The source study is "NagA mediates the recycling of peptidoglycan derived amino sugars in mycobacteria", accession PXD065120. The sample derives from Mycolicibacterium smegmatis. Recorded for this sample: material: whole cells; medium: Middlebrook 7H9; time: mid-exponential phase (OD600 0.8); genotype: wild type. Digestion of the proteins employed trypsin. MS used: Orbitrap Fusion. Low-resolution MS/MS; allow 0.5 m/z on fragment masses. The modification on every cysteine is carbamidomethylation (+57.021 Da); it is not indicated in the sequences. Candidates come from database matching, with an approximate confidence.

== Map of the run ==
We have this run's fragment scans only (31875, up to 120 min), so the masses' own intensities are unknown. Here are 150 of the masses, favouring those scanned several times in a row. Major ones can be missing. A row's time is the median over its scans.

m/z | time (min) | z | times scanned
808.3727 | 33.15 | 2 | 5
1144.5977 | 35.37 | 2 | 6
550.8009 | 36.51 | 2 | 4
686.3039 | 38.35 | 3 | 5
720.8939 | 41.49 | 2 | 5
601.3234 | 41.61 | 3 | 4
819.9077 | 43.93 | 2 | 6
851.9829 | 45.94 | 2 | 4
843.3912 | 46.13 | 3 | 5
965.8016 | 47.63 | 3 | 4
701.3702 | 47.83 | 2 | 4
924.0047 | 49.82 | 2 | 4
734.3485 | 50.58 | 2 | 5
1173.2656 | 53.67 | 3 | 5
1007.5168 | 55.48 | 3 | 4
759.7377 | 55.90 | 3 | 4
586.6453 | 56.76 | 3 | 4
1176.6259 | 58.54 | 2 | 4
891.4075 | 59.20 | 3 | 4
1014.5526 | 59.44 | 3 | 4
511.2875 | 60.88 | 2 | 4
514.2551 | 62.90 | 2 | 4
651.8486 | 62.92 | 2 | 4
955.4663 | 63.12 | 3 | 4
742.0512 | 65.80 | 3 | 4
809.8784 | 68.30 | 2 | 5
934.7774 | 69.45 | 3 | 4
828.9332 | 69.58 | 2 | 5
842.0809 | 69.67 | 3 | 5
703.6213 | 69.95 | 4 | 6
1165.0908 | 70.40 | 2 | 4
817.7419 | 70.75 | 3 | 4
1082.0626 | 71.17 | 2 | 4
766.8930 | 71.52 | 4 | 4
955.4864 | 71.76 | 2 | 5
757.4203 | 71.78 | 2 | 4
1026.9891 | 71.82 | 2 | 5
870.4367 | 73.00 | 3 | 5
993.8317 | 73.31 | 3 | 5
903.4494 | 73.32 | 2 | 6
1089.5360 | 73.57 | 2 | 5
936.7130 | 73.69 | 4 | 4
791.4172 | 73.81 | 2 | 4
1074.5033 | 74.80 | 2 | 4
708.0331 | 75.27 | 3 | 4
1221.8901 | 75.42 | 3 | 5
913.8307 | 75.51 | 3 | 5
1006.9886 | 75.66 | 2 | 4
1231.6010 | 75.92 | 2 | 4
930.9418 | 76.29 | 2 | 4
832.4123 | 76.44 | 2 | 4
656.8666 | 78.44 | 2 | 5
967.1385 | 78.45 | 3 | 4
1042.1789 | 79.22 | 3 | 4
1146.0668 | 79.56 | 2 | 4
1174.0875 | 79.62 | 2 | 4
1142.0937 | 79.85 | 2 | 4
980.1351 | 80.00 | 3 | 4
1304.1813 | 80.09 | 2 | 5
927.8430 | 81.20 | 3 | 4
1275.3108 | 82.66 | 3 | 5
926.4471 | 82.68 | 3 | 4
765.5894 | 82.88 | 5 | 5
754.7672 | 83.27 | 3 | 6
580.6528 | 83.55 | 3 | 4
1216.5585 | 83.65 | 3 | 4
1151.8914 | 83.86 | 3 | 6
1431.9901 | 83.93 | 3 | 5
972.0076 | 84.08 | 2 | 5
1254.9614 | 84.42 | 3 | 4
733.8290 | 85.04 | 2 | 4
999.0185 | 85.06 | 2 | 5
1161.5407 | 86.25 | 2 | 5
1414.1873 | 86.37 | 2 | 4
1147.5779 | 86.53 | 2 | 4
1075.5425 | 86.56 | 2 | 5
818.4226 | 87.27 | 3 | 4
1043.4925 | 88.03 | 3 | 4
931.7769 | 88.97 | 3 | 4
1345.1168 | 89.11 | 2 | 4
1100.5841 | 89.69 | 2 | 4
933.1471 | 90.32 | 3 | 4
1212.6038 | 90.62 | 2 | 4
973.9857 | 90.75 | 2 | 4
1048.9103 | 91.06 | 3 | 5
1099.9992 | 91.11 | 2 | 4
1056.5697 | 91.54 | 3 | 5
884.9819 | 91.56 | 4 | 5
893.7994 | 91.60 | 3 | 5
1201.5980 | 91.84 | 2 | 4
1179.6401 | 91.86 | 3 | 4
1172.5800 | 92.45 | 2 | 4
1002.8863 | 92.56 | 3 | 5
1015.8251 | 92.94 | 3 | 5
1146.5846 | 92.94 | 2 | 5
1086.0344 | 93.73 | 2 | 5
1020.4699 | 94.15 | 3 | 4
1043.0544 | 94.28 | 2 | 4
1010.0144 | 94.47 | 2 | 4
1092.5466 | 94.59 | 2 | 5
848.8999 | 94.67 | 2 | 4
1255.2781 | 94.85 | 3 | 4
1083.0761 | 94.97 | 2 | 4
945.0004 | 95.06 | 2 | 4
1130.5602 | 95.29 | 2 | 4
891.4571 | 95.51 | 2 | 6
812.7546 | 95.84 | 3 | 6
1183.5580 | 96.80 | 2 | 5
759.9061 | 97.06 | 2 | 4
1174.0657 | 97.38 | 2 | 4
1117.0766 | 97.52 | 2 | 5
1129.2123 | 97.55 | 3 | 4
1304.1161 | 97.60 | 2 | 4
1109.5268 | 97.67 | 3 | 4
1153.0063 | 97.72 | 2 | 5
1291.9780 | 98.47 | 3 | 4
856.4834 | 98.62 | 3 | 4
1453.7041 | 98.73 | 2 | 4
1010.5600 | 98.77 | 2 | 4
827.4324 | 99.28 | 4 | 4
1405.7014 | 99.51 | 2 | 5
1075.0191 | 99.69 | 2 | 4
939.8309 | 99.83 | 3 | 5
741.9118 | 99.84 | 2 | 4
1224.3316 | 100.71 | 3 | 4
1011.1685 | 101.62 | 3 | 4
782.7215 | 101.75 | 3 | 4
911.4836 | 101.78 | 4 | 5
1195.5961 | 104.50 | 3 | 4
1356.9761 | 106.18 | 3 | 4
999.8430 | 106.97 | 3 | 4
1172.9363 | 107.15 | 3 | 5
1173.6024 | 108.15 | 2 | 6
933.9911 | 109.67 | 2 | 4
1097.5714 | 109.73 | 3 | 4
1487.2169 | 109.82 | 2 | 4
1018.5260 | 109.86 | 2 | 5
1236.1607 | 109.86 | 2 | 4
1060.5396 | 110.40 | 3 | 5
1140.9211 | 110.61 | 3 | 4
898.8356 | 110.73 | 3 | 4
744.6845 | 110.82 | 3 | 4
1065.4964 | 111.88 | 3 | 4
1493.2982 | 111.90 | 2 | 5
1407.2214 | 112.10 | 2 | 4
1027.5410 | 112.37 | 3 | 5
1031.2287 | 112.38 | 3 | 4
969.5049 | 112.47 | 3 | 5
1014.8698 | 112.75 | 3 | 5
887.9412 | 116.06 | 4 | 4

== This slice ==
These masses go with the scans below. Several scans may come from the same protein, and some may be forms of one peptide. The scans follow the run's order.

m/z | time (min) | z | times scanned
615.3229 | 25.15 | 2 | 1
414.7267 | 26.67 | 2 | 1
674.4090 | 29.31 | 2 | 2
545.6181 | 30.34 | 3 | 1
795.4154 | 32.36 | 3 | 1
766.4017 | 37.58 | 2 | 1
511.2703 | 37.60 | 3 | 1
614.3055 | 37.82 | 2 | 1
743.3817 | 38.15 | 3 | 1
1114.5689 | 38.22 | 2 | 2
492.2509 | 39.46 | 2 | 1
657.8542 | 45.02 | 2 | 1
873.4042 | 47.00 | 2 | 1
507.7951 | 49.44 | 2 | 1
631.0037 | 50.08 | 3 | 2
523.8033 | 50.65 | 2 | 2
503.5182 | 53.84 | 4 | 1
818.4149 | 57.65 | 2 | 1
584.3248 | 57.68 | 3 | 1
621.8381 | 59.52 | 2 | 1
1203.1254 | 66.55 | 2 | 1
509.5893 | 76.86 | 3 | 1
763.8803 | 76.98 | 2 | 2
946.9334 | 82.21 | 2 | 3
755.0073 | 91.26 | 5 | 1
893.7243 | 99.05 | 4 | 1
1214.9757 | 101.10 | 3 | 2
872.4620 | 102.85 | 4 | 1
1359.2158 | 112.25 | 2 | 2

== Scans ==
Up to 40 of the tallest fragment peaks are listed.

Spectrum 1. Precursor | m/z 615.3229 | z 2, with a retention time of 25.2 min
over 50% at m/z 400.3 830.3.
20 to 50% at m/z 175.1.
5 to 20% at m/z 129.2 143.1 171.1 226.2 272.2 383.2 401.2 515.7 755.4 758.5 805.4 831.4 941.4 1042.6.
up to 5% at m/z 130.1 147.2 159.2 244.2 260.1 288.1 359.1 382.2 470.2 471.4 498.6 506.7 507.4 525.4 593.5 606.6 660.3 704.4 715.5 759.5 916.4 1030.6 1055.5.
Assignments: 143.1 -> a_2 | 159.2 -> imm W | 171.1 -> b_2 | 175.1 -> y_1 | 244.2 -> a_3 | 272.2 -> b_3 | 382.2 -> y_3-H2O | 383.2 -> y_3-NH3 | 400.3 -> y_3 | 401.2 -> y_3 isotope | 715.5 -> b_6 | 755.4 -> y_6-NH3 | 830.3 -> b_7 | 831.4 -> b_7 isotope | 941.4 -> y_7-NH3 | 1042.6 -> y_8-NH3 | 1055.5 -> b_9
Best hit: AVTWTRDPQR
Probability correct: 99%
Alternative assignments: nothing close
Protein: AMP-dependent synthetase and ligase (MSMEI_5255, I7FS83)

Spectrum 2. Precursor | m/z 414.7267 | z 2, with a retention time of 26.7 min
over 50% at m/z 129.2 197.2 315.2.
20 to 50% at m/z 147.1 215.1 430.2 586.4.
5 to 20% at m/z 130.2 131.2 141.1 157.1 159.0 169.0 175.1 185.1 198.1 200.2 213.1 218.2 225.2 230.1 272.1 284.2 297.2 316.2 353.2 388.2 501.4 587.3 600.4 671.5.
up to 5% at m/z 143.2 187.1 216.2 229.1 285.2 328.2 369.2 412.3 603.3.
Assignments: 129.2 -> y_1-H2O | 147.1 -> y_1 | 200.2 -> y_2-H2O | 215.1 -> a_2 | 218.2 -> y_2 | 225.2 -> b_2-H2O | 272.1 -> a_3 | 297.2 -> y_3-H2O | 315.2 -> y_3 | 412.3 -> y_4-H2O | 430.2 -> y_4 | 586.4 -> y_6 | 587.3 -> y_6 isotope
Best hit: ELGVDPAK
Probability correct: 99%
Alternative assignments: nothing close
Protein: Probable acetyl-CoA acetyltransferase (MSMEG_4920, A0R1Y7)

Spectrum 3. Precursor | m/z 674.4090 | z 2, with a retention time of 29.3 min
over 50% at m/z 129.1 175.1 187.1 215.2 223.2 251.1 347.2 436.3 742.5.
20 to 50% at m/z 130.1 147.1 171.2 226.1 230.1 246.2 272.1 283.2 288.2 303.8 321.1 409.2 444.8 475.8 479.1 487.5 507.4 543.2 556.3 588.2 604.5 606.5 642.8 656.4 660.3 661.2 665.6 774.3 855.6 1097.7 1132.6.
Assignments: 129.1 -> y_1-H2O | 147.1 -> y_1 | 223.2 -> a_2 | 246.2 -> y_2 | 251.1 -> b_2 | 347.2 -> y_3 or b_3-H2O | 444.8 -> b_8++ | 556.3 -> y_5-H2O | 606.5 -> b_5 | 665.6 -> precursor-H2O++ | 742.5 -> y_7 | 855.6 -> y_8 | 1097.7 -> y_10
Best hit: HLNKLPANITVK
Probability correct: 99%
Alternative assignments: nothing close
Protein: Conserved transmembrane protein (MSMEI_4186, I7FPJ5)

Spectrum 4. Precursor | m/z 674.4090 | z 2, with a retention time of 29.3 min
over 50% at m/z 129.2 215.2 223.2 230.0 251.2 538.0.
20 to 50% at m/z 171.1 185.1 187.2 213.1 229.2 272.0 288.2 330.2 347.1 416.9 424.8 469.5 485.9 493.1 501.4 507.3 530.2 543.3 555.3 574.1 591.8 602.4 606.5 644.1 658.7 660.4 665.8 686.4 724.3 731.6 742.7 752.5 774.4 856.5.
Assignments: 129.2 -> y_1-H2O | 223.2 -> a_2 | 229.2 -> y_2-NH3 | 251.2 -> b_2 | 347.1 -> y_3 | 493.1 -> b_4 | 501.4 -> b_9++ | 574.1 -> y_5 | 724.3 -> y_7-H2O | 742.7 -> y_7 | 774.4 -> b_7
Best hit: HLNKLPANITVK
Probability correct: 90%
Alternative assignments: nothing close
Protein: Conserved transmembrane protein (MSMEI_4186, I7FPJ5)

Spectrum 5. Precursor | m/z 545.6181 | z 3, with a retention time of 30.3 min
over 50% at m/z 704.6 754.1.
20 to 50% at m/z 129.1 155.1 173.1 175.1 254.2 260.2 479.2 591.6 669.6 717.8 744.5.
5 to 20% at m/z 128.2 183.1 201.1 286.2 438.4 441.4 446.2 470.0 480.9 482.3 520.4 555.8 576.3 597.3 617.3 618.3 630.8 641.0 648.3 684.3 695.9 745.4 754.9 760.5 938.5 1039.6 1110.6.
Assignments: 173.1 -> a_2 | 175.1 -> y_1 | 183.1 -> b_2-H2O | 201.1 -> b_2 | 441.4 -> y_7++ | 446.2 -> b_10++ | 470.0 -> y_8++ | 479.2 -> y_14+++ | 482.3 -> y_4 | 520.4 -> y_9++ | 555.8 -> y_10++ | 591.6 -> y_11++ | 597.3 -> y_5 | 641.0 -> y_12++ | 669.6 -> y_13++ | 717.8 -> y_14++ | 744.5 -> y_6 | 745.4 -> y_6 isotope | 938.5 -> y_8 | 1039.6 -> y_9 | 1110.6 -> y_10
Best hit: VTPGVAATGHFDAVHR
Probability correct: 99%
Alternative assignments: nothing close
Protein: Conserved transmembrane protein (MSMEI_4186, I7FPJ5)

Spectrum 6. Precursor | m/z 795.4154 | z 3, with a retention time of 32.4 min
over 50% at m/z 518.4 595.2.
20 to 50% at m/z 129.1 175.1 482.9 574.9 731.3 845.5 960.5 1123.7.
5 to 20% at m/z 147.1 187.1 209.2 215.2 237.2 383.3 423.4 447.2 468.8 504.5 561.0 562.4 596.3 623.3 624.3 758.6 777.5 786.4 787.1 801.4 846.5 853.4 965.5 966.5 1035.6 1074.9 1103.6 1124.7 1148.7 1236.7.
Assignments: 175.1 -> y_1 | 209.2 -> a_2 | 237.2 -> b_2 | 383.3 -> b_7++ | 423.4 -> y_8++ | 447.2 -> b_8++ | 482.9 -> b_9++ | 518.4 -> b_10++ | 562.4 -> y_5 | 574.9 -> b_11++ | 758.6 -> y_7 | 845.5 -> y_8 | 846.5 -> y_8 isotope | 960.5 -> y_9 | 1035.6 -> b_10 | 1074.9 -> y_20++ | 1123.7 -> y_10 | 1124.7 -> y_10 isotope | 1148.7 -> b_11 | 1236.7 -> y_11
Best hit: HVAERGDQAALIYDSPVTGTKR
Probability correct: 99%
Alternative assignments: nothing close
Protein: AMP-dependent synthetase and ligase (MSMEI_5255, I7FS83)

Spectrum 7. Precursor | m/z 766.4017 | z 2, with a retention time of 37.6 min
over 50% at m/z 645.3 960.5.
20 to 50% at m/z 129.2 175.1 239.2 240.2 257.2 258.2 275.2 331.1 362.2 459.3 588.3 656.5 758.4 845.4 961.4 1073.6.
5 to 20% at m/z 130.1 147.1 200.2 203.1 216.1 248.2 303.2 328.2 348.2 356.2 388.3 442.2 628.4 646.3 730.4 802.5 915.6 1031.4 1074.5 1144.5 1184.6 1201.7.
Assignments: 129.2 -> y_1-H2O | 147.1 -> y_1 | 216.1 -> b_3 | 257.2 -> y_2-H2O | 275.2 -> y_2 | 303.2 -> b_4 | 356.2 -> b_5-H2O | 388.3 -> y_3 | 730.4 -> b_8 | 802.5 -> y_7 | 915.6 -> y_8 | 1031.4 -> b_11 | 1144.5 -> b_12
Best hit: SGASADKLGDELIQK
Probability correct: 99%
Alternative assignments: nothing close
Protein: AMP-dependent synthetase and ligase (MSMEI_5255, I7FS83)

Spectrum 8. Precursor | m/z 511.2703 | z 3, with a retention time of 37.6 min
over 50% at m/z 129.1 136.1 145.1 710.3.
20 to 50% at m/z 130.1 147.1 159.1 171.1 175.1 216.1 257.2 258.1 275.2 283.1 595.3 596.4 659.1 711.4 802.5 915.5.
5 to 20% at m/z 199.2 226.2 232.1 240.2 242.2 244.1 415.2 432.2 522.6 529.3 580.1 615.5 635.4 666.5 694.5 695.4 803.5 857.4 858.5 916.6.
The same neutral mass as scan 7, in a different charge state and at about the same time. Recurring here: scan 7's b_3, y_1, y_2, y_7 and y_8.
Assignments: 129.1 -> y_1-H2O | 145.1 -> b_2 | 147.1 -> y_1 | 216.1 -> b_3 | 257.2 -> y_2-H2O | 258.1 -> y_2-NH3 | 275.2 -> y_2 | 522.6 -> y_9++ | 580.1 -> y_10++ | 615.5 -> y_11++ | 659.1 -> y_12++ | 694.5 -> y_13++ | 802.5 -> y_7 | 803.5 -> y_7 isotope | 915.5 -> y_8 | 916.6 -> y_8 isotope
Best hit: SGASADKLGDELIQK
Probability correct: 99%
Alternative assignments: nothing close
Protein: AMP-dependent synthetase and ligase (MSMEI_5255, I7FS83)

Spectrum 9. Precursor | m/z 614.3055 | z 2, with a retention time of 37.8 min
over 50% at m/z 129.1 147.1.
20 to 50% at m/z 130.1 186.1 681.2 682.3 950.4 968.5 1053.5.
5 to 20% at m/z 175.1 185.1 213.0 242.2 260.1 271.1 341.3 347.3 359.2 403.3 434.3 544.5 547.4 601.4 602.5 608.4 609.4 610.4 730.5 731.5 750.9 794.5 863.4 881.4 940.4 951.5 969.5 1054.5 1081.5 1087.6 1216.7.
Assignments: 129.1 -> y_1-H2O | 147.1 -> y_1 | 242.2 -> y_2-H2O | 260.1 -> a_2 or y_2 | 271.1 -> b_2-NH3 | 341.3 -> b_5++ | 347.3 -> y_3 | 434.3 -> y_4 | 547.4 -> y_5 | 681.2 -> b_5 | 682.3 -> b_5 isotope | 794.5 -> b_6 | 863.4 -> b_7-H2O | 881.4 -> b_7 | 940.4 -> y_8 | 950.4 -> b_8-H2O | 951.5 -> b_8-H2O isotope | 968.5 -> b_8 | 969.5 -> b_8 isotope | 1053.5 -> a_9 | 1081.5 -> b_9
Best hit: MRDYDLSSLK
Probability correct: 99%
Alternative assignments: nothing close
Protein: AMP-dependent synthetase and ligase (MSMEI_5255, I7FS83)

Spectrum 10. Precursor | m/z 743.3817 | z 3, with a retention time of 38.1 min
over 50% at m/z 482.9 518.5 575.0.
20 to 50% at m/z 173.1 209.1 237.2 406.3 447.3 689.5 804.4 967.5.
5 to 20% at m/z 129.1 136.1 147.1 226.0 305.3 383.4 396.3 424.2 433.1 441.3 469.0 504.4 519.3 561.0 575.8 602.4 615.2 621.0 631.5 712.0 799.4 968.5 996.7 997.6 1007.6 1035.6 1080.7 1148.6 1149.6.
Compared with scan 6, the neutral mass is about 156.10 Da lighter. The peaks in common include that scan's b_2, b_7++, b_8++, b_9++, b_10, b_10++, b_11 and b_11++. Moved by the same mass: that scan's y_5 to 406.3 (y_4 here), y_7 to 602.4 (y_6 here), y_8 to 689.5 (y_7 here), y_9 to 804.4 (y_8 here), y_10 to 967.5 (y_9 here).
Assignments: 129.1 -> y_1-H2O | 136.1 -> imm Y | 147.1 -> y_1 | 209.1 -> a_2 | 237.2 -> b_2 | 305.3 -> y_3 | 383.4 -> b_7++ | 406.3 -> y_4 | 447.3 -> b_8++ | 482.9 -> b_9++ | 518.5 -> b_10++ | 575.0 -> b_11++ | 602.4 -> y_6 | 631.5 -> b_12++ | 689.5 -> y_7 | 804.4 -> y_8 | 967.5 -> y_9 | 968.5 -> y_9 isotope | 996.7 -> y_19++ | 1035.6 -> b_10 | 1080.7 -> y_10 | 1148.6 -> b_11 | 1149.6 -> b_11 isotope
Best hit: HVAERGDQAALIYDSPVTGTK
Probability correct: 99%
Alternative assignments: nothing close
Protein: AMP-dependent synthetase and ligase (MSMEI_5255, I7FS83)

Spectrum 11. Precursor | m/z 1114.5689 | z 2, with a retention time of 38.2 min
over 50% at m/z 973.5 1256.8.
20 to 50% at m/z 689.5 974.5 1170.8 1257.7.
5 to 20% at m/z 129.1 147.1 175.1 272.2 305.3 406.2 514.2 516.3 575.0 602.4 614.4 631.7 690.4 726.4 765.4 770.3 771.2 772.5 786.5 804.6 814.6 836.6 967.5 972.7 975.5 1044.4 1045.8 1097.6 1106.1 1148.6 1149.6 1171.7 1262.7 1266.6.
Same neutral mass as scan 10, in a different charge state and at about the same time. Recurring here: that scan's b_11++, y_1, y_3, y_4, y_6, y_7, y_8 and y_9.
Assignments: 129.1 -> y_1-H2O | 147.1 -> y_1 | 305.3 -> y_3 | 406.2 -> y_4 | 575.0 -> b_11++ | 602.4 -> y_6 | 689.5 -> y_7 | 690.4 -> y_7 isotope | 765.4 -> b_7 | 770.3 -> b_14++ | 786.5 -> y_8-H2O | 804.6 -> y_8 | 967.5 -> y_9 | 1148.6 -> b_11 | 1149.6 -> b_11 isotope
Best hit: HVAERGDQAALIYDSPVTGTK
Probability correct: 99%
Alternative assignments: nothing close
Protein: AMP-dependent synthetase and ligase (MSMEI_5255, I7FS83)

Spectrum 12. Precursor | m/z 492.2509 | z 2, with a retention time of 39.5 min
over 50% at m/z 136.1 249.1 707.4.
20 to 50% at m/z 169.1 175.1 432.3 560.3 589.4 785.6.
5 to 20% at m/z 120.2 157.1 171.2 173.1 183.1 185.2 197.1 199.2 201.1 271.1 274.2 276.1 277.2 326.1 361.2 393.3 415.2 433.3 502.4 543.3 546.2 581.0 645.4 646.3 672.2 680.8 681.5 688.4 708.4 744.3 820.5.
Assignments: 120.2 -> imm F | 157.1 -> y_1-H2O | 175.1 -> y_1 | 249.1 -> a_2 | 277.2 -> b_2 | 361.2 -> y_3 | 415.2 -> y_4-NH3 | 432.3 -> y_4 | 433.3 -> y_4 isotope | 543.3 -> y_5-NH3 | 560.3 -> y_5 | 707.4 -> y_6 | 708.4 -> y_6 isotope | 820.5 -> y_7
Best hit: YLFQAGER
Probability correct: 99%
Alternative assignments: nothing close
Protein: AMP-dependent synthetase and ligase (MSMEI_5255, I7FS83)

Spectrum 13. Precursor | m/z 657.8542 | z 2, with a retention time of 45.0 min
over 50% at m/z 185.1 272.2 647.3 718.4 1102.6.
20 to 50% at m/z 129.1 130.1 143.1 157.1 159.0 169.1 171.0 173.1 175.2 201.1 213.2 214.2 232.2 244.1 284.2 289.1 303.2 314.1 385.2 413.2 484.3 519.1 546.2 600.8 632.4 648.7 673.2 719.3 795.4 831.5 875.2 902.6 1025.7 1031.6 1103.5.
Assignments: 157.1 -> y_1-H2O | 175.2 -> y_1 | 185.1 -> a_2 | 213.2 -> b_2 | 232.2 -> y_2 | 284.2 -> b_3 | 303.2 -> y_3 | 413.2 -> b_4 | 484.3 -> b_5 | 546.2 -> y_6 | 647.3 -> y_7 | 648.7 -> precursor-H2O++ | 718.4 -> y_8 | 719.3 -> y_8 isotope | 831.5 -> y_9 | 902.6 -> y_10 | 1031.6 -> y_11 | 1102.6 -> y_12 | 1103.5 -> y_12 isotope
Best hit: VIAEAIATAGDAGR
Probability correct: 99%
Alternative assignments: nothing close
Protein: Four-carbon acid sugar kinase family protein (MSMEI_0876, I7G2P2)

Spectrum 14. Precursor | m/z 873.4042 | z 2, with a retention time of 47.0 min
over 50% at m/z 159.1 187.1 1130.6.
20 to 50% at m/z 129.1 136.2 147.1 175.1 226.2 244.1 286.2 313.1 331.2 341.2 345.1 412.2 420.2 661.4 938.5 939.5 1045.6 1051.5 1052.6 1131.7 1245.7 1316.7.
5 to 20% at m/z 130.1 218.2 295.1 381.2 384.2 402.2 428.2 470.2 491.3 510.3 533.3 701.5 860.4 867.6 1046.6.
Assignments: 129.1 -> y_1-H2O | 147.1 -> y_1 | 159.1 -> a_2 | 187.1 -> b_2 | 226.2 -> b_3-H2O | 244.1 -> b_3 | 313.1 -> b_4-H2O | 331.2 -> b_4 | 402.2 -> a_5 or y_3-H2O | 412.2 -> b_5-H2O | 420.2 -> y_3 | 533.3 -> y_4 | 661.4 -> y_6 | 938.5 -> b_10-H2O | 939.5 -> b_10-H2O isotope | 1130.6 -> y_10 | 1131.7 -> y_10 isotope | 1245.7 -> y_11 | 1316.7 -> y_12
Best hit: ADGSVADPNEEGAICIK
Probability correct: 99%
Alternative assignments: nothing close
Protein: AMP-dependent synthetase and ligase (MSMEI_5255, I7FS83)

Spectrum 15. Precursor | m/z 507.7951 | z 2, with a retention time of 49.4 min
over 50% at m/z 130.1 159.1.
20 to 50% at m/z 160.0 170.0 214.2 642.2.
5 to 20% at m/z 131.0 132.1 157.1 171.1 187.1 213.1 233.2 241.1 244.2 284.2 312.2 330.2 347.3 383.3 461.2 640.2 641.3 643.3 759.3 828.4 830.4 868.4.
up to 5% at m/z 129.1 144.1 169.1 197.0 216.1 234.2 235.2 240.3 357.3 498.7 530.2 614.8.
Assignments: 129.1 -> y_1-H2O | 130.1 -> y_1-NH3 | 159.1 -> a_2 | 169.1 -> b_2-H2O | 187.1 -> b_2 | 244.2 -> y_2 | 284.2 -> b_3-H2O | 357.3 -> y_3 | 383.3 -> b_4-H2O | 640.2 -> b_7-H2O | 828.4 -> y_8 | 868.4 -> b_9
Best hit: SVDVVSALPK
Probability correct: 99%
Alternative assignments: nothing close
Protein: AMP-dependent synthetase and ligase (MSMEI_5255, I7FS83)

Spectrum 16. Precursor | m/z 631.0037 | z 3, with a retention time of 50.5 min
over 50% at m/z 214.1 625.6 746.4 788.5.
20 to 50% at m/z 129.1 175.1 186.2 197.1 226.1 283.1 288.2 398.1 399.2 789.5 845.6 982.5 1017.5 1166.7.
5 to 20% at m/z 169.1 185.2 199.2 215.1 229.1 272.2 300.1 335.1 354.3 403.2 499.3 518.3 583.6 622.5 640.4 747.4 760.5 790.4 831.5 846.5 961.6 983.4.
Assignments: 175.1 -> y_1 | 186.2 -> a_2 | 197.1 -> b_2-NH3 | 214.1 -> b_2 | 229.1 -> y_2-NH3 | 583.6 -> y_12++ | 640.4 -> y_13++ | 788.5 -> y_8 | 789.5 -> y_8 isotope | 982.5 -> y_10 | 983.4 -> y_10 isotope | 1166.7 -> y_12
Best hit: VNVNGGAIAIGHPIGMSGAR
Probability correct: 90%
Alternative assignments: nothing close
Protein: Probable acetyl-CoA acetyltransferase (MSMEG_4920, A0R1Y7)

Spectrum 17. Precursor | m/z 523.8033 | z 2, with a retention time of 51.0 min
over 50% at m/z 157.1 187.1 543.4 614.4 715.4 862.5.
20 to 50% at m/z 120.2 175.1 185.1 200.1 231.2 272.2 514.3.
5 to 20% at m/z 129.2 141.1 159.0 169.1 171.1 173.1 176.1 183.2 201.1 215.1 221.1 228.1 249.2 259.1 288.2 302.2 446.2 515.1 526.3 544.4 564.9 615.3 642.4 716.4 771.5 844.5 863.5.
Assignments: 120.2 -> imm F | 157.1 -> a_2 | 175.1 -> y_1 | 185.1 -> b_2 | 272.2 -> y_5++ | 446.2 -> y_4 | 514.3 -> precursor-H2O++ | 526.3 -> y_5-NH3 | 543.4 -> y_5 | 544.4 -> y_5 isotope | 614.4 -> y_6 | 615.3 -> y_6 isotope | 715.4 -> y_7 | 716.4 -> y_7 isotope | 844.5 -> y_8-H2O or a_9 | 862.5 -> y_8 | 863.5 -> y_8 isotope
Best hit: ALFTAPTAVR
Probability correct: 99%
Alternative assignments: nothing close
Protein: AMP-dependent synthetase and ligase (MSMEI_5255, I7FS83)

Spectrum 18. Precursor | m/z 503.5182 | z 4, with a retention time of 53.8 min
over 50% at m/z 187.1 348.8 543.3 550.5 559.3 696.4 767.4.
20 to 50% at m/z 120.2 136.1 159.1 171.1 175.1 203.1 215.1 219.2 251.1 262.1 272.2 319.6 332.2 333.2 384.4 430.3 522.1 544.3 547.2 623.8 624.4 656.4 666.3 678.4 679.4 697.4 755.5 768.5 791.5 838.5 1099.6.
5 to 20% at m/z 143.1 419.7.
Assignments: 120.2 -> imm F | 143.1 -> a_2 | 159.1 -> y_3++ | 171.1 -> b_2 | 175.1 -> y_1 | 384.4 -> y_7++ | 419.7 -> y_8++ | 430.3 -> y_4 | 522.1 -> y_10++ | 550.5 -> y_11++ | 559.3 -> y_5 | 623.8 -> y_12++ | 666.3 -> b_7 | 678.4 -> y_6-H2O | 696.4 -> y_6 | 697.4 -> y_6 isotope | 767.4 -> y_7 | 768.5 -> y_7 isotope | 791.5 -> b_16++ | 838.5 -> y_8 | 1099.6 -> y_11
Best hit: LGATHSVVFGGFAAHELAAR
Probability correct: 99%
Alternative assignments: nothing close
Protein: AMP-dependent synthetase and ligase (MSMEI_5255, I7FS83)

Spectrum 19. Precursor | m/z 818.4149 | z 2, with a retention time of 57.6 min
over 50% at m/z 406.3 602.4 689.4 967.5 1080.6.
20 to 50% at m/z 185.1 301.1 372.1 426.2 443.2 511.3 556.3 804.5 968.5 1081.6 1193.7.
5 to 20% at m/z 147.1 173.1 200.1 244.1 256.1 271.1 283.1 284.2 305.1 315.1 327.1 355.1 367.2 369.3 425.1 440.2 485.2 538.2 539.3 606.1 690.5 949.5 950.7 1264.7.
Compared with scan 11, this peptide measures about 592.31 Da lighter. The peaks in common include scan 11's y_1, y_3, y_4, y_6, y_7, y_8 and y_9. Shifted by that mass: scan 11's b_7 to 173.1 (b_2 here), b_11 to 556.3 (b_6 here).
Assignments: 147.1 -> y_1 | 173.1 -> b_2 | 283.1 -> b_3-H2O | 301.1 -> b_3 | 305.1 -> y_3 | 355.1 -> b_4-NH3 | 372.1 -> b_4 | 406.3 -> y_4 | 425.1 -> b_5-H2O | 426.2 -> b_5-NH3 | 443.2 -> b_5 | 538.2 -> b_6-H2O | 556.3 -> b_6 | 602.4 -> y_6 | 689.4 -> y_7 | 690.5 -> y_7 isotope | 804.5 -> y_8 | 949.5 -> y_9-H2O | 967.5 -> y_9 | 968.5 -> y_9 isotope | 1080.6 -> y_10 | 1081.6 -> y_10 isotope | 1193.7 -> y_11 | 1264.7 -> y_12
Best hit: GDQAALIYDSPVTGTK
Probability correct: 99%
Alternative assignments: nothing close
Protein: AMP-dependent synthetase and ligase (MSMEI_5255, I7FS83)

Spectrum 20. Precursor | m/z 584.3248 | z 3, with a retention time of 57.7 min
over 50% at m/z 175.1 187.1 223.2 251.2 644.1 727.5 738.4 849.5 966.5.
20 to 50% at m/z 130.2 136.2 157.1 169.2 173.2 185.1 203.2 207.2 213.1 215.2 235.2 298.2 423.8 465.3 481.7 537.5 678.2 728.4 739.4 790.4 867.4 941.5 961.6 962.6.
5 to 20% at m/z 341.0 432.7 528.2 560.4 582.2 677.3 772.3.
Assignments: 157.1 -> y_1-H2O | 175.1 -> y_1 | 223.2 -> a_2 | 251.2 -> b_2 | 423.8 -> y_8-H2O++ or y_12-H2O+++ | 432.7 -> y_8++ | 465.3 -> b_4 | 481.7 -> y_9++ | 644.1 -> y_12++ | 677.3 -> b_6 | 727.5 -> y_7 | 728.4 -> y_7 isotope | 772.3 -> b_7-H2O | 790.4 -> b_7 | 961.6 -> y_9 | 962.6 -> y_9 isotope
Best hit: HLVDPDLPHPAALLSR
Probability correct: 90%
Alternative assignments: nothing close
Protein: nitric oxide dioxygenase (MSMEG_1336, A0QS38)

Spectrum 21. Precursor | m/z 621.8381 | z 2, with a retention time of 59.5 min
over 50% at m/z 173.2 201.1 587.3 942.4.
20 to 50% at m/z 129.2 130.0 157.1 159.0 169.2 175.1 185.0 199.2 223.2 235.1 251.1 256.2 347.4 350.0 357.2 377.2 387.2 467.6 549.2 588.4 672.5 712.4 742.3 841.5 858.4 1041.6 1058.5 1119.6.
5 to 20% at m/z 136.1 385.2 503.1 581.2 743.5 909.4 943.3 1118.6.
Assignments: 157.1 -> a_2 | 175.1 -> y_1 | 185.0 -> b_2 | 256.2 -> b_3 | 357.2 -> a_4 | 385.2 -> b_4 | 387.2 -> y_3 | 672.5 -> y_6 | 858.4 -> y_8 | 1041.6 -> y_10-NH3 | 1058.5 -> y_10
Best hit: ALAEADAVDLVR
Probability correct: 99%
Alternative assignments: nothing close
Protein: Four-carbon acid sugar kinase family protein (MSMEI_0876, I7G2P2)

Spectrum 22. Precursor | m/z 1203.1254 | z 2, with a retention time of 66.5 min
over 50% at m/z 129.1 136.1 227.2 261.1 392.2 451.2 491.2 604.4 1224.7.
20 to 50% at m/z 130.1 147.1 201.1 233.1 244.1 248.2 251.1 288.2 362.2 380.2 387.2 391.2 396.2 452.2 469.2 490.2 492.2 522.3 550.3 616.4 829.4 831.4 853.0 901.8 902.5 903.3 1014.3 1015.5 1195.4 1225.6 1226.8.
Assignments: 129.1 -> y_1-H2O | 147.1 -> y_1 | 227.2 -> b_2-NH3 | 244.1 -> b_2 | 261.1 -> y_2 | 392.2 -> y_3 | 491.2 -> y_4 | 550.3 -> b_12-H2O++ | 604.4 -> y_5 | 616.4 -> b_6 | 831.4 -> b_9 | 901.8 -> b_20++ | 902.5 -> b_10
Best hit: KDGTITAGSASQISDGAAAVIVMNK
Probability correct: 90%
Alternative assignments: YSEAVSTSDLKPLGQPEIEITK (5%)
Protein: Probable acetyl-CoA acetyltransferase (MSMEG_4920, A0R1Y7)

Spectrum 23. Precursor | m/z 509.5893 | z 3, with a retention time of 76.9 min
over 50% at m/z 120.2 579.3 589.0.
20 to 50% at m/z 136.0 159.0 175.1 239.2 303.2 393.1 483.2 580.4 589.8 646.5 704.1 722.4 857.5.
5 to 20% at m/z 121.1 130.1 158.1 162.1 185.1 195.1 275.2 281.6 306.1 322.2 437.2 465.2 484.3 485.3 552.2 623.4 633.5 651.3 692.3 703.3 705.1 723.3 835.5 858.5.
Assignments: 158.1 -> y_1-NH3 | 159.0 -> imm W | 175.1 -> y_1 | 306.1 -> y_2 | 393.1 -> y_3 | 552.2 -> b_6 | 579.3 -> y_4 | 580.4 -> y_4 isotope | 651.3 -> b_7 | 692.3 -> y_5 | 722.4 -> b_8 | 723.3 -> b_8 isotope | 835.5 -> b_9
Best hit: DNGGHAVALLWSMR
Probability correct: 99%
Alternative assignments: nothing close
Protein: AMP-dependent synthetase and ligase (MSMEI_5255, I7FS83)

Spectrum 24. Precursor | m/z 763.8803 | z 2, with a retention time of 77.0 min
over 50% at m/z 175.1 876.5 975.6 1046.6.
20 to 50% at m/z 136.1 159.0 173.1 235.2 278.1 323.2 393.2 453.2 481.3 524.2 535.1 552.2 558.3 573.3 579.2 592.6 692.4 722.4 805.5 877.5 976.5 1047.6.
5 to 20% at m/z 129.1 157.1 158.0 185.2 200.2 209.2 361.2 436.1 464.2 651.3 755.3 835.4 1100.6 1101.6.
Same neutral mass as scan 23, at another charge and at about the same time. Shared peaks include scan 23's b_6, b_7, b_8, b_9, y_1, y_3, y_4 and y_5.
Assignments: 157.1 -> y_1-H2O | 159.0 -> imm W | 175.1 -> y_1 | 393.2 -> y_3 | 453.2 -> a_5 | 464.2 -> b_5-NH3 | 481.3 -> b_5 | 524.2 -> a_6 | 535.1 -> b_6-NH3 | 552.2 -> b_6 | 579.2 -> y_4 | 592.6 -> y_10++ | 651.3 -> b_7 | 692.4 -> y_5 | 722.4 -> b_8 | 805.5 -> y_6 | 835.4 -> b_9 | 876.5 -> y_7 | 877.5 -> y_7 isotope | 975.6 -> y_8 | 976.5 -> y_8 isotope | 1046.6 -> y_9 | 1047.6 -> y_9 isotope
Best hit: DNGGHAVALLWSMR
Probability correct: 99%
Alternative assignments: nothing close
Protein: AMP-dependent synthetase and ligase (MSMEI_5255, I7FS83)

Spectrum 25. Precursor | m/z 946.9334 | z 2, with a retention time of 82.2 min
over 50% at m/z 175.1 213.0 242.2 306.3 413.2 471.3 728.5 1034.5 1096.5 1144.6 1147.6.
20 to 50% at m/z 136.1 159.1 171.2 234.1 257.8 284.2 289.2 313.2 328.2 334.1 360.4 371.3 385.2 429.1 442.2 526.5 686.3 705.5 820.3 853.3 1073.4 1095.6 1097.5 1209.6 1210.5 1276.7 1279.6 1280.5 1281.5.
Assignments: 175.1 -> y_1 | 306.3 -> a_2 | 334.1 -> b_2 | 385.2 -> y_3-H2O | 413.2 -> b_3-H2O | 1034.5 -> y_9 | 1147.6 -> y_10 | 1276.7 -> y_11
Best hit: WFPDAELNTCANALDR
Probability correct: 90%
Alternative assignments: nothing close
Protein: AMP-dependent synthetase and ligase (MSMEI_5255, I7FS83)

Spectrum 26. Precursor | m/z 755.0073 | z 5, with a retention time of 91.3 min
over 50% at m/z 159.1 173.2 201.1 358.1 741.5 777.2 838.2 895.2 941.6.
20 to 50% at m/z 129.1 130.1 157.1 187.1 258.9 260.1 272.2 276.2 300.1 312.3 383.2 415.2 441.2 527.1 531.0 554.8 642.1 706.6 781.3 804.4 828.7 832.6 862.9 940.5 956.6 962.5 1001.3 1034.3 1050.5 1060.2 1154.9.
Assignments: 129.1 -> y_1-H2O | 159.1 -> imm W | 741.5 -> y_7 | 956.6 -> y_9 | 962.5 -> y_19++
Best hit: AKAEELGLTWLAEIGAHGVVAGPDSTLQSQPANAIKK
Probability correct: 60%
Alternative assignments: nothing close
Protein: Probable acetyl-CoA acetyltransferase (MSMEG_4920, A0R1Y7), if the peptide is right

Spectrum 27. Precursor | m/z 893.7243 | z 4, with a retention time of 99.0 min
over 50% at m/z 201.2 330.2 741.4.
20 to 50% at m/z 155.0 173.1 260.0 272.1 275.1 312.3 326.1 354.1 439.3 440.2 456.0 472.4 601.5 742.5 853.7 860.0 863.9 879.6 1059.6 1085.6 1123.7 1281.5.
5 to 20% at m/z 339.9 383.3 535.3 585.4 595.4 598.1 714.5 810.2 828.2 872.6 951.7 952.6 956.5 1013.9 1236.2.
Assignments: 173.1 -> a_2 | 201.2 -> b_2 | 275.1 -> y_2 | 312.3 -> b_3-H2O | 330.2 -> b_3 | 585.4 -> a_6 | 595.4 -> b_6-H2O | 714.5 -> b_7 | 741.4 -> y_7 | 742.5 -> y_7 isotope | 828.2 -> y_16++ | 853.7 -> y_26+++ | 863.9 -> y_17++ | 956.5 -> y_9 | 1059.6 -> y_21++ | 1123.7 -> y_23++
Best hit: AEELGLTWLAEIGAHGVVAGPDSTLQSQPANAIKK
Probability correct: 90%
Alternative assignments: nothing close
Protein: Probable acetyl-CoA acetyltransferase (MSMEG_4920, A0R1Y7)

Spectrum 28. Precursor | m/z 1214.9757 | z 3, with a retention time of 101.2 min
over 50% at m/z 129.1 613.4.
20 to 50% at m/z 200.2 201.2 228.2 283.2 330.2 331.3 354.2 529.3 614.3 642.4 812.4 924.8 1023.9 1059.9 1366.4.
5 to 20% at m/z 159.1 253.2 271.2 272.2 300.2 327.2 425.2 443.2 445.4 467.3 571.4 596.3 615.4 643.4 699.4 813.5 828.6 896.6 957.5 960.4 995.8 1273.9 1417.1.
Assignments: 129.1 -> y_1-H2O | 159.1 -> imm W | 200.2 -> b_2 | 253.2 -> b_3-H2O | 271.2 -> b_3 | 331.3 -> y_3 | 445.4 -> y_4 | 529.3 -> b_5 | 596.3 -> y_6-NH3 | 613.4 -> y_6 | 614.3 -> y_6 isotope | 642.4 -> b_6 | 643.4 -> b_6 isotope | 699.4 -> b_7 | 812.4 -> b_8 | 813.5 -> b_8 isotope | 828.6 -> y_8 | 924.8 -> b_18++ | 995.8 -> y_20++ | 1023.9 -> b_20++ | 1059.9 -> y_22++
Best hit: AKAEELGLTWLAEIGAHGVVAGPDSTLQSQPANAIK
Probability correct: 90%
Alternative assignments: nothing close
Protein: Probable acetyl-CoA acetyltransferase (MSMEG_4920, A0R1Y7)

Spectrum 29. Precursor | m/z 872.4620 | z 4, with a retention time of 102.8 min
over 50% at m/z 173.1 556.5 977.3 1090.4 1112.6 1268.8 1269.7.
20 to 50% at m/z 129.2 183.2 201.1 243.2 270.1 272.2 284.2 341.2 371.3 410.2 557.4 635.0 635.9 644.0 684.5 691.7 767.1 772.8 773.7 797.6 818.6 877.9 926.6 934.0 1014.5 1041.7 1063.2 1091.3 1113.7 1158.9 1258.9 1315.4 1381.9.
Assignments: 173.1 -> a_2 | 183.2 -> b_2-H2O | 201.1 -> b_2 | 272.2 -> y_2 | 284.2 -> b_3-H2O | 341.2 -> b_4-H2O | 371.3 -> y_3 | 556.5 -> y_5 | 557.4 -> y_5 isotope | 635.0 -> y_12++ | 684.5 -> y_6 | 691.7 -> y_13++ | 772.8 -> y_22+++ | 797.6 -> y_7 | 926.6 -> y_8 | 934.0 -> y_27+++ | 977.3 -> y_28+++ | 1014.5 -> a_11 or y_29+++ | 1041.7 -> y_9 or y_20++ | 1090.4 -> y_21++ | 1112.6 -> y_10 | 1113.7 -> y_10 isotope | 1158.9 -> y_22++ | 1258.9 -> y_24++ | 1268.8 -> y_12 | 1269.7 -> y_12 isotope | 1315.4 -> y_25++ | 1381.9 -> y_13
Best hit: LSTGSIEAVLAEHPAVAECAVIGVADELKGQVPR
Probability correct: 99%
Alternative assignments: nothing close
Protein: AMP-dependent synthetase and ligase (MSMEI_5255, I7FS83)

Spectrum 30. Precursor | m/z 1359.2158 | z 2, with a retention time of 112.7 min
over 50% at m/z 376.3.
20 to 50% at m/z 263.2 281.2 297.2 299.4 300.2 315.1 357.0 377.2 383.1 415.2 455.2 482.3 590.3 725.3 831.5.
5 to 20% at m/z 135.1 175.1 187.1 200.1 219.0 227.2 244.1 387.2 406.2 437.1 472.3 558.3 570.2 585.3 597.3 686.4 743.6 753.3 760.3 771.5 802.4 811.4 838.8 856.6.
Assignments: 187.1 -> b_2 | 383.1 -> b_4-H2O | 406.2 -> y_4 | 472.3 -> a_5 | 482.3 -> b_5-H2O | 590.3 -> y_6 | 597.3 -> b_6-H2O | 725.3 -> b_7-H2O | 743.6 -> b_7 or y_8-NH3 | 760.3 -> y_8 | 831.5 -> y_9 | 856.6 -> b_8
Best hit: EGITVDQLDVIEINEAFAAVALASTK
Probability correct: 90%
Alternative assignments: nothing close
Protein: Probable acetyl-CoA acetyltransferase (MSMEG_4920, A0R1Y7)

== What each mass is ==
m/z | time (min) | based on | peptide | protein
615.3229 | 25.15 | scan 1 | AVTWTRDPQR | AMP-dependent synthetase and ligase (I7FS83)
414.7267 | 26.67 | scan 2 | ELGVDPAK | MSMEG_4920
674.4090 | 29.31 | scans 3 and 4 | HLNKLPANITVK | Conserved transmembrane protein (I7FPJ5)
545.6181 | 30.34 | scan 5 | VTPGVAATGHFDAVHR | Conserved transmembrane protein (I7FPJ5)
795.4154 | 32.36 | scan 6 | HVAERGDQAALIYDSPVTGTKR | AMP-dependent synthetase and ligase (I7FS83)
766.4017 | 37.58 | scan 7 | SGASADKLGDELIQK | AMP-dependent synthetase and ligase (I7FS83)
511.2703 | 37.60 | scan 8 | SGASADKLGDELIQK | AMP-dependent synthetase and ligase (I7FS83)
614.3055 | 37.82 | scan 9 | MRDYDLSSLK | AMP-dependent synthetase and ligase (I7FS83)
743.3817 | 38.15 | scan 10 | HVAERGDQAALIYDSPVTGTK | AMP-dependent synthetase and ligase (I7FS83)
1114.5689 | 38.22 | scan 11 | HVAERGDQAALIYDSPVTGTK | AMP-dependent synthetase and ligase (I7FS83)
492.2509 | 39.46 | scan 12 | YLFQAGER | AMP-dependent synthetase and ligase (I7FS83)
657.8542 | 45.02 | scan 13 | VIAEAIATAGDAGR | Four-carbon acid sugar kinase family protein (I7G2P2)
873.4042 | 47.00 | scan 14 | ADGSVADPNEEGAICIK | AMP-dependent synthetase and ligase (I7FS83)
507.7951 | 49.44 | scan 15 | SVDVVSALPK | AMP-dependent synthetase and ligase (I7FS83)
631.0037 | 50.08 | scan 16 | VNVNGGAIAIGHPIGMSGAR | MSMEG_4920
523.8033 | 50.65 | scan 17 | ALFTAPTAVR | AMP-dependent synthetase and ligase (I7FS83)
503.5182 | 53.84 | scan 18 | LGATHSVVFGGFAAHELAAR | AMP-dependent synthetase and ligase (I7FS83)
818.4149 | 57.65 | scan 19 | GDQAALIYDSPVTGTK | AMP-dependent synthetase and ligase (I7FS83)
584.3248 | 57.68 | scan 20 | HLVDPDLPHPAALLSR | nitric oxide dioxygenase (A0QS38)
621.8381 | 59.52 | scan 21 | ALAEADAVDLVR | Four-carbon acid sugar kinase family protein (I7G2P2)
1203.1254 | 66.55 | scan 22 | KDGTITAGSASQISDGAAAVIVMNK | MSMEG_4920
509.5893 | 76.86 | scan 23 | DNGGHAVALLWSMR | AMP-dependent synthetase and ligase (I7FS83)
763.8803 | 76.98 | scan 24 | DNGGHAVALLWSMR | AMP-dependent synthetase and ligase (I7FS83)
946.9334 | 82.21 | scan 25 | WFPDAELNTCANALDR | AMP-dependent synthetase and ligase (I7FS83)
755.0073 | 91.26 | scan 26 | AKAEELGLTWLAEIGAHGVVAGPDSTLQSQPANAIKK (uncertain) | MSMEG_4920, if the peptide is right
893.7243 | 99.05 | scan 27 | AEELGLTWLAEIGAHGVVAGPDSTLQSQPANAIKK | MSMEG_4920
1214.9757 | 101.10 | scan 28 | AKAEELGLTWLAEIGAHGVVAGPDSTLQSQPANAIK | MSMEG_4920
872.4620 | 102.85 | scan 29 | LSTGSIEAVLAEHPAVAECAVIGVADELKGQVPR | AMP-dependent synthetase and ligase (I7FS83)
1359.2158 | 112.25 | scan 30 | EGITVDQLDVIEINEAFAAVALASTK | MSMEG_4920

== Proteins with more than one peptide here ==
- Scans 1, 6, 7, 8, 9, 10, 11, 12, 14, 15, 17, 18, 19, 23, 24, 25 and 29: 14 peptides of AMP-dependent synthetase and ligase (MSMEI_5255, I7FS83). These scans cover residues 25-34, 46-83, 132-151, 252-265, 329-338, 350-367, 428-444, 505-538, 545-559 and 572-581 of its 623 residues.
- Scans 2, 16, 22, 27, 28 and 30: 6 peptides of Probable acetyl-CoA acetyltransferase (MSMEG_4920, A0R1Y7). These scans cover residues 234-295 and 300-353 of its 388 residues. Scan 26 may belong here too.
- Scans 3, 4 and 5: 2 peptides of Conserved transmembrane protein (MSMEI_4186, I7FPJ5). These scans cover residues 124-139 and 197-208 of its 250 residues.
- Scans 13 and 21: 2 peptides of Four-carbon acid sugar kinase family protein (MSMEI_0876, I7G2P2). These scans cover residues 48-59 and 201-214 of its 425 residues.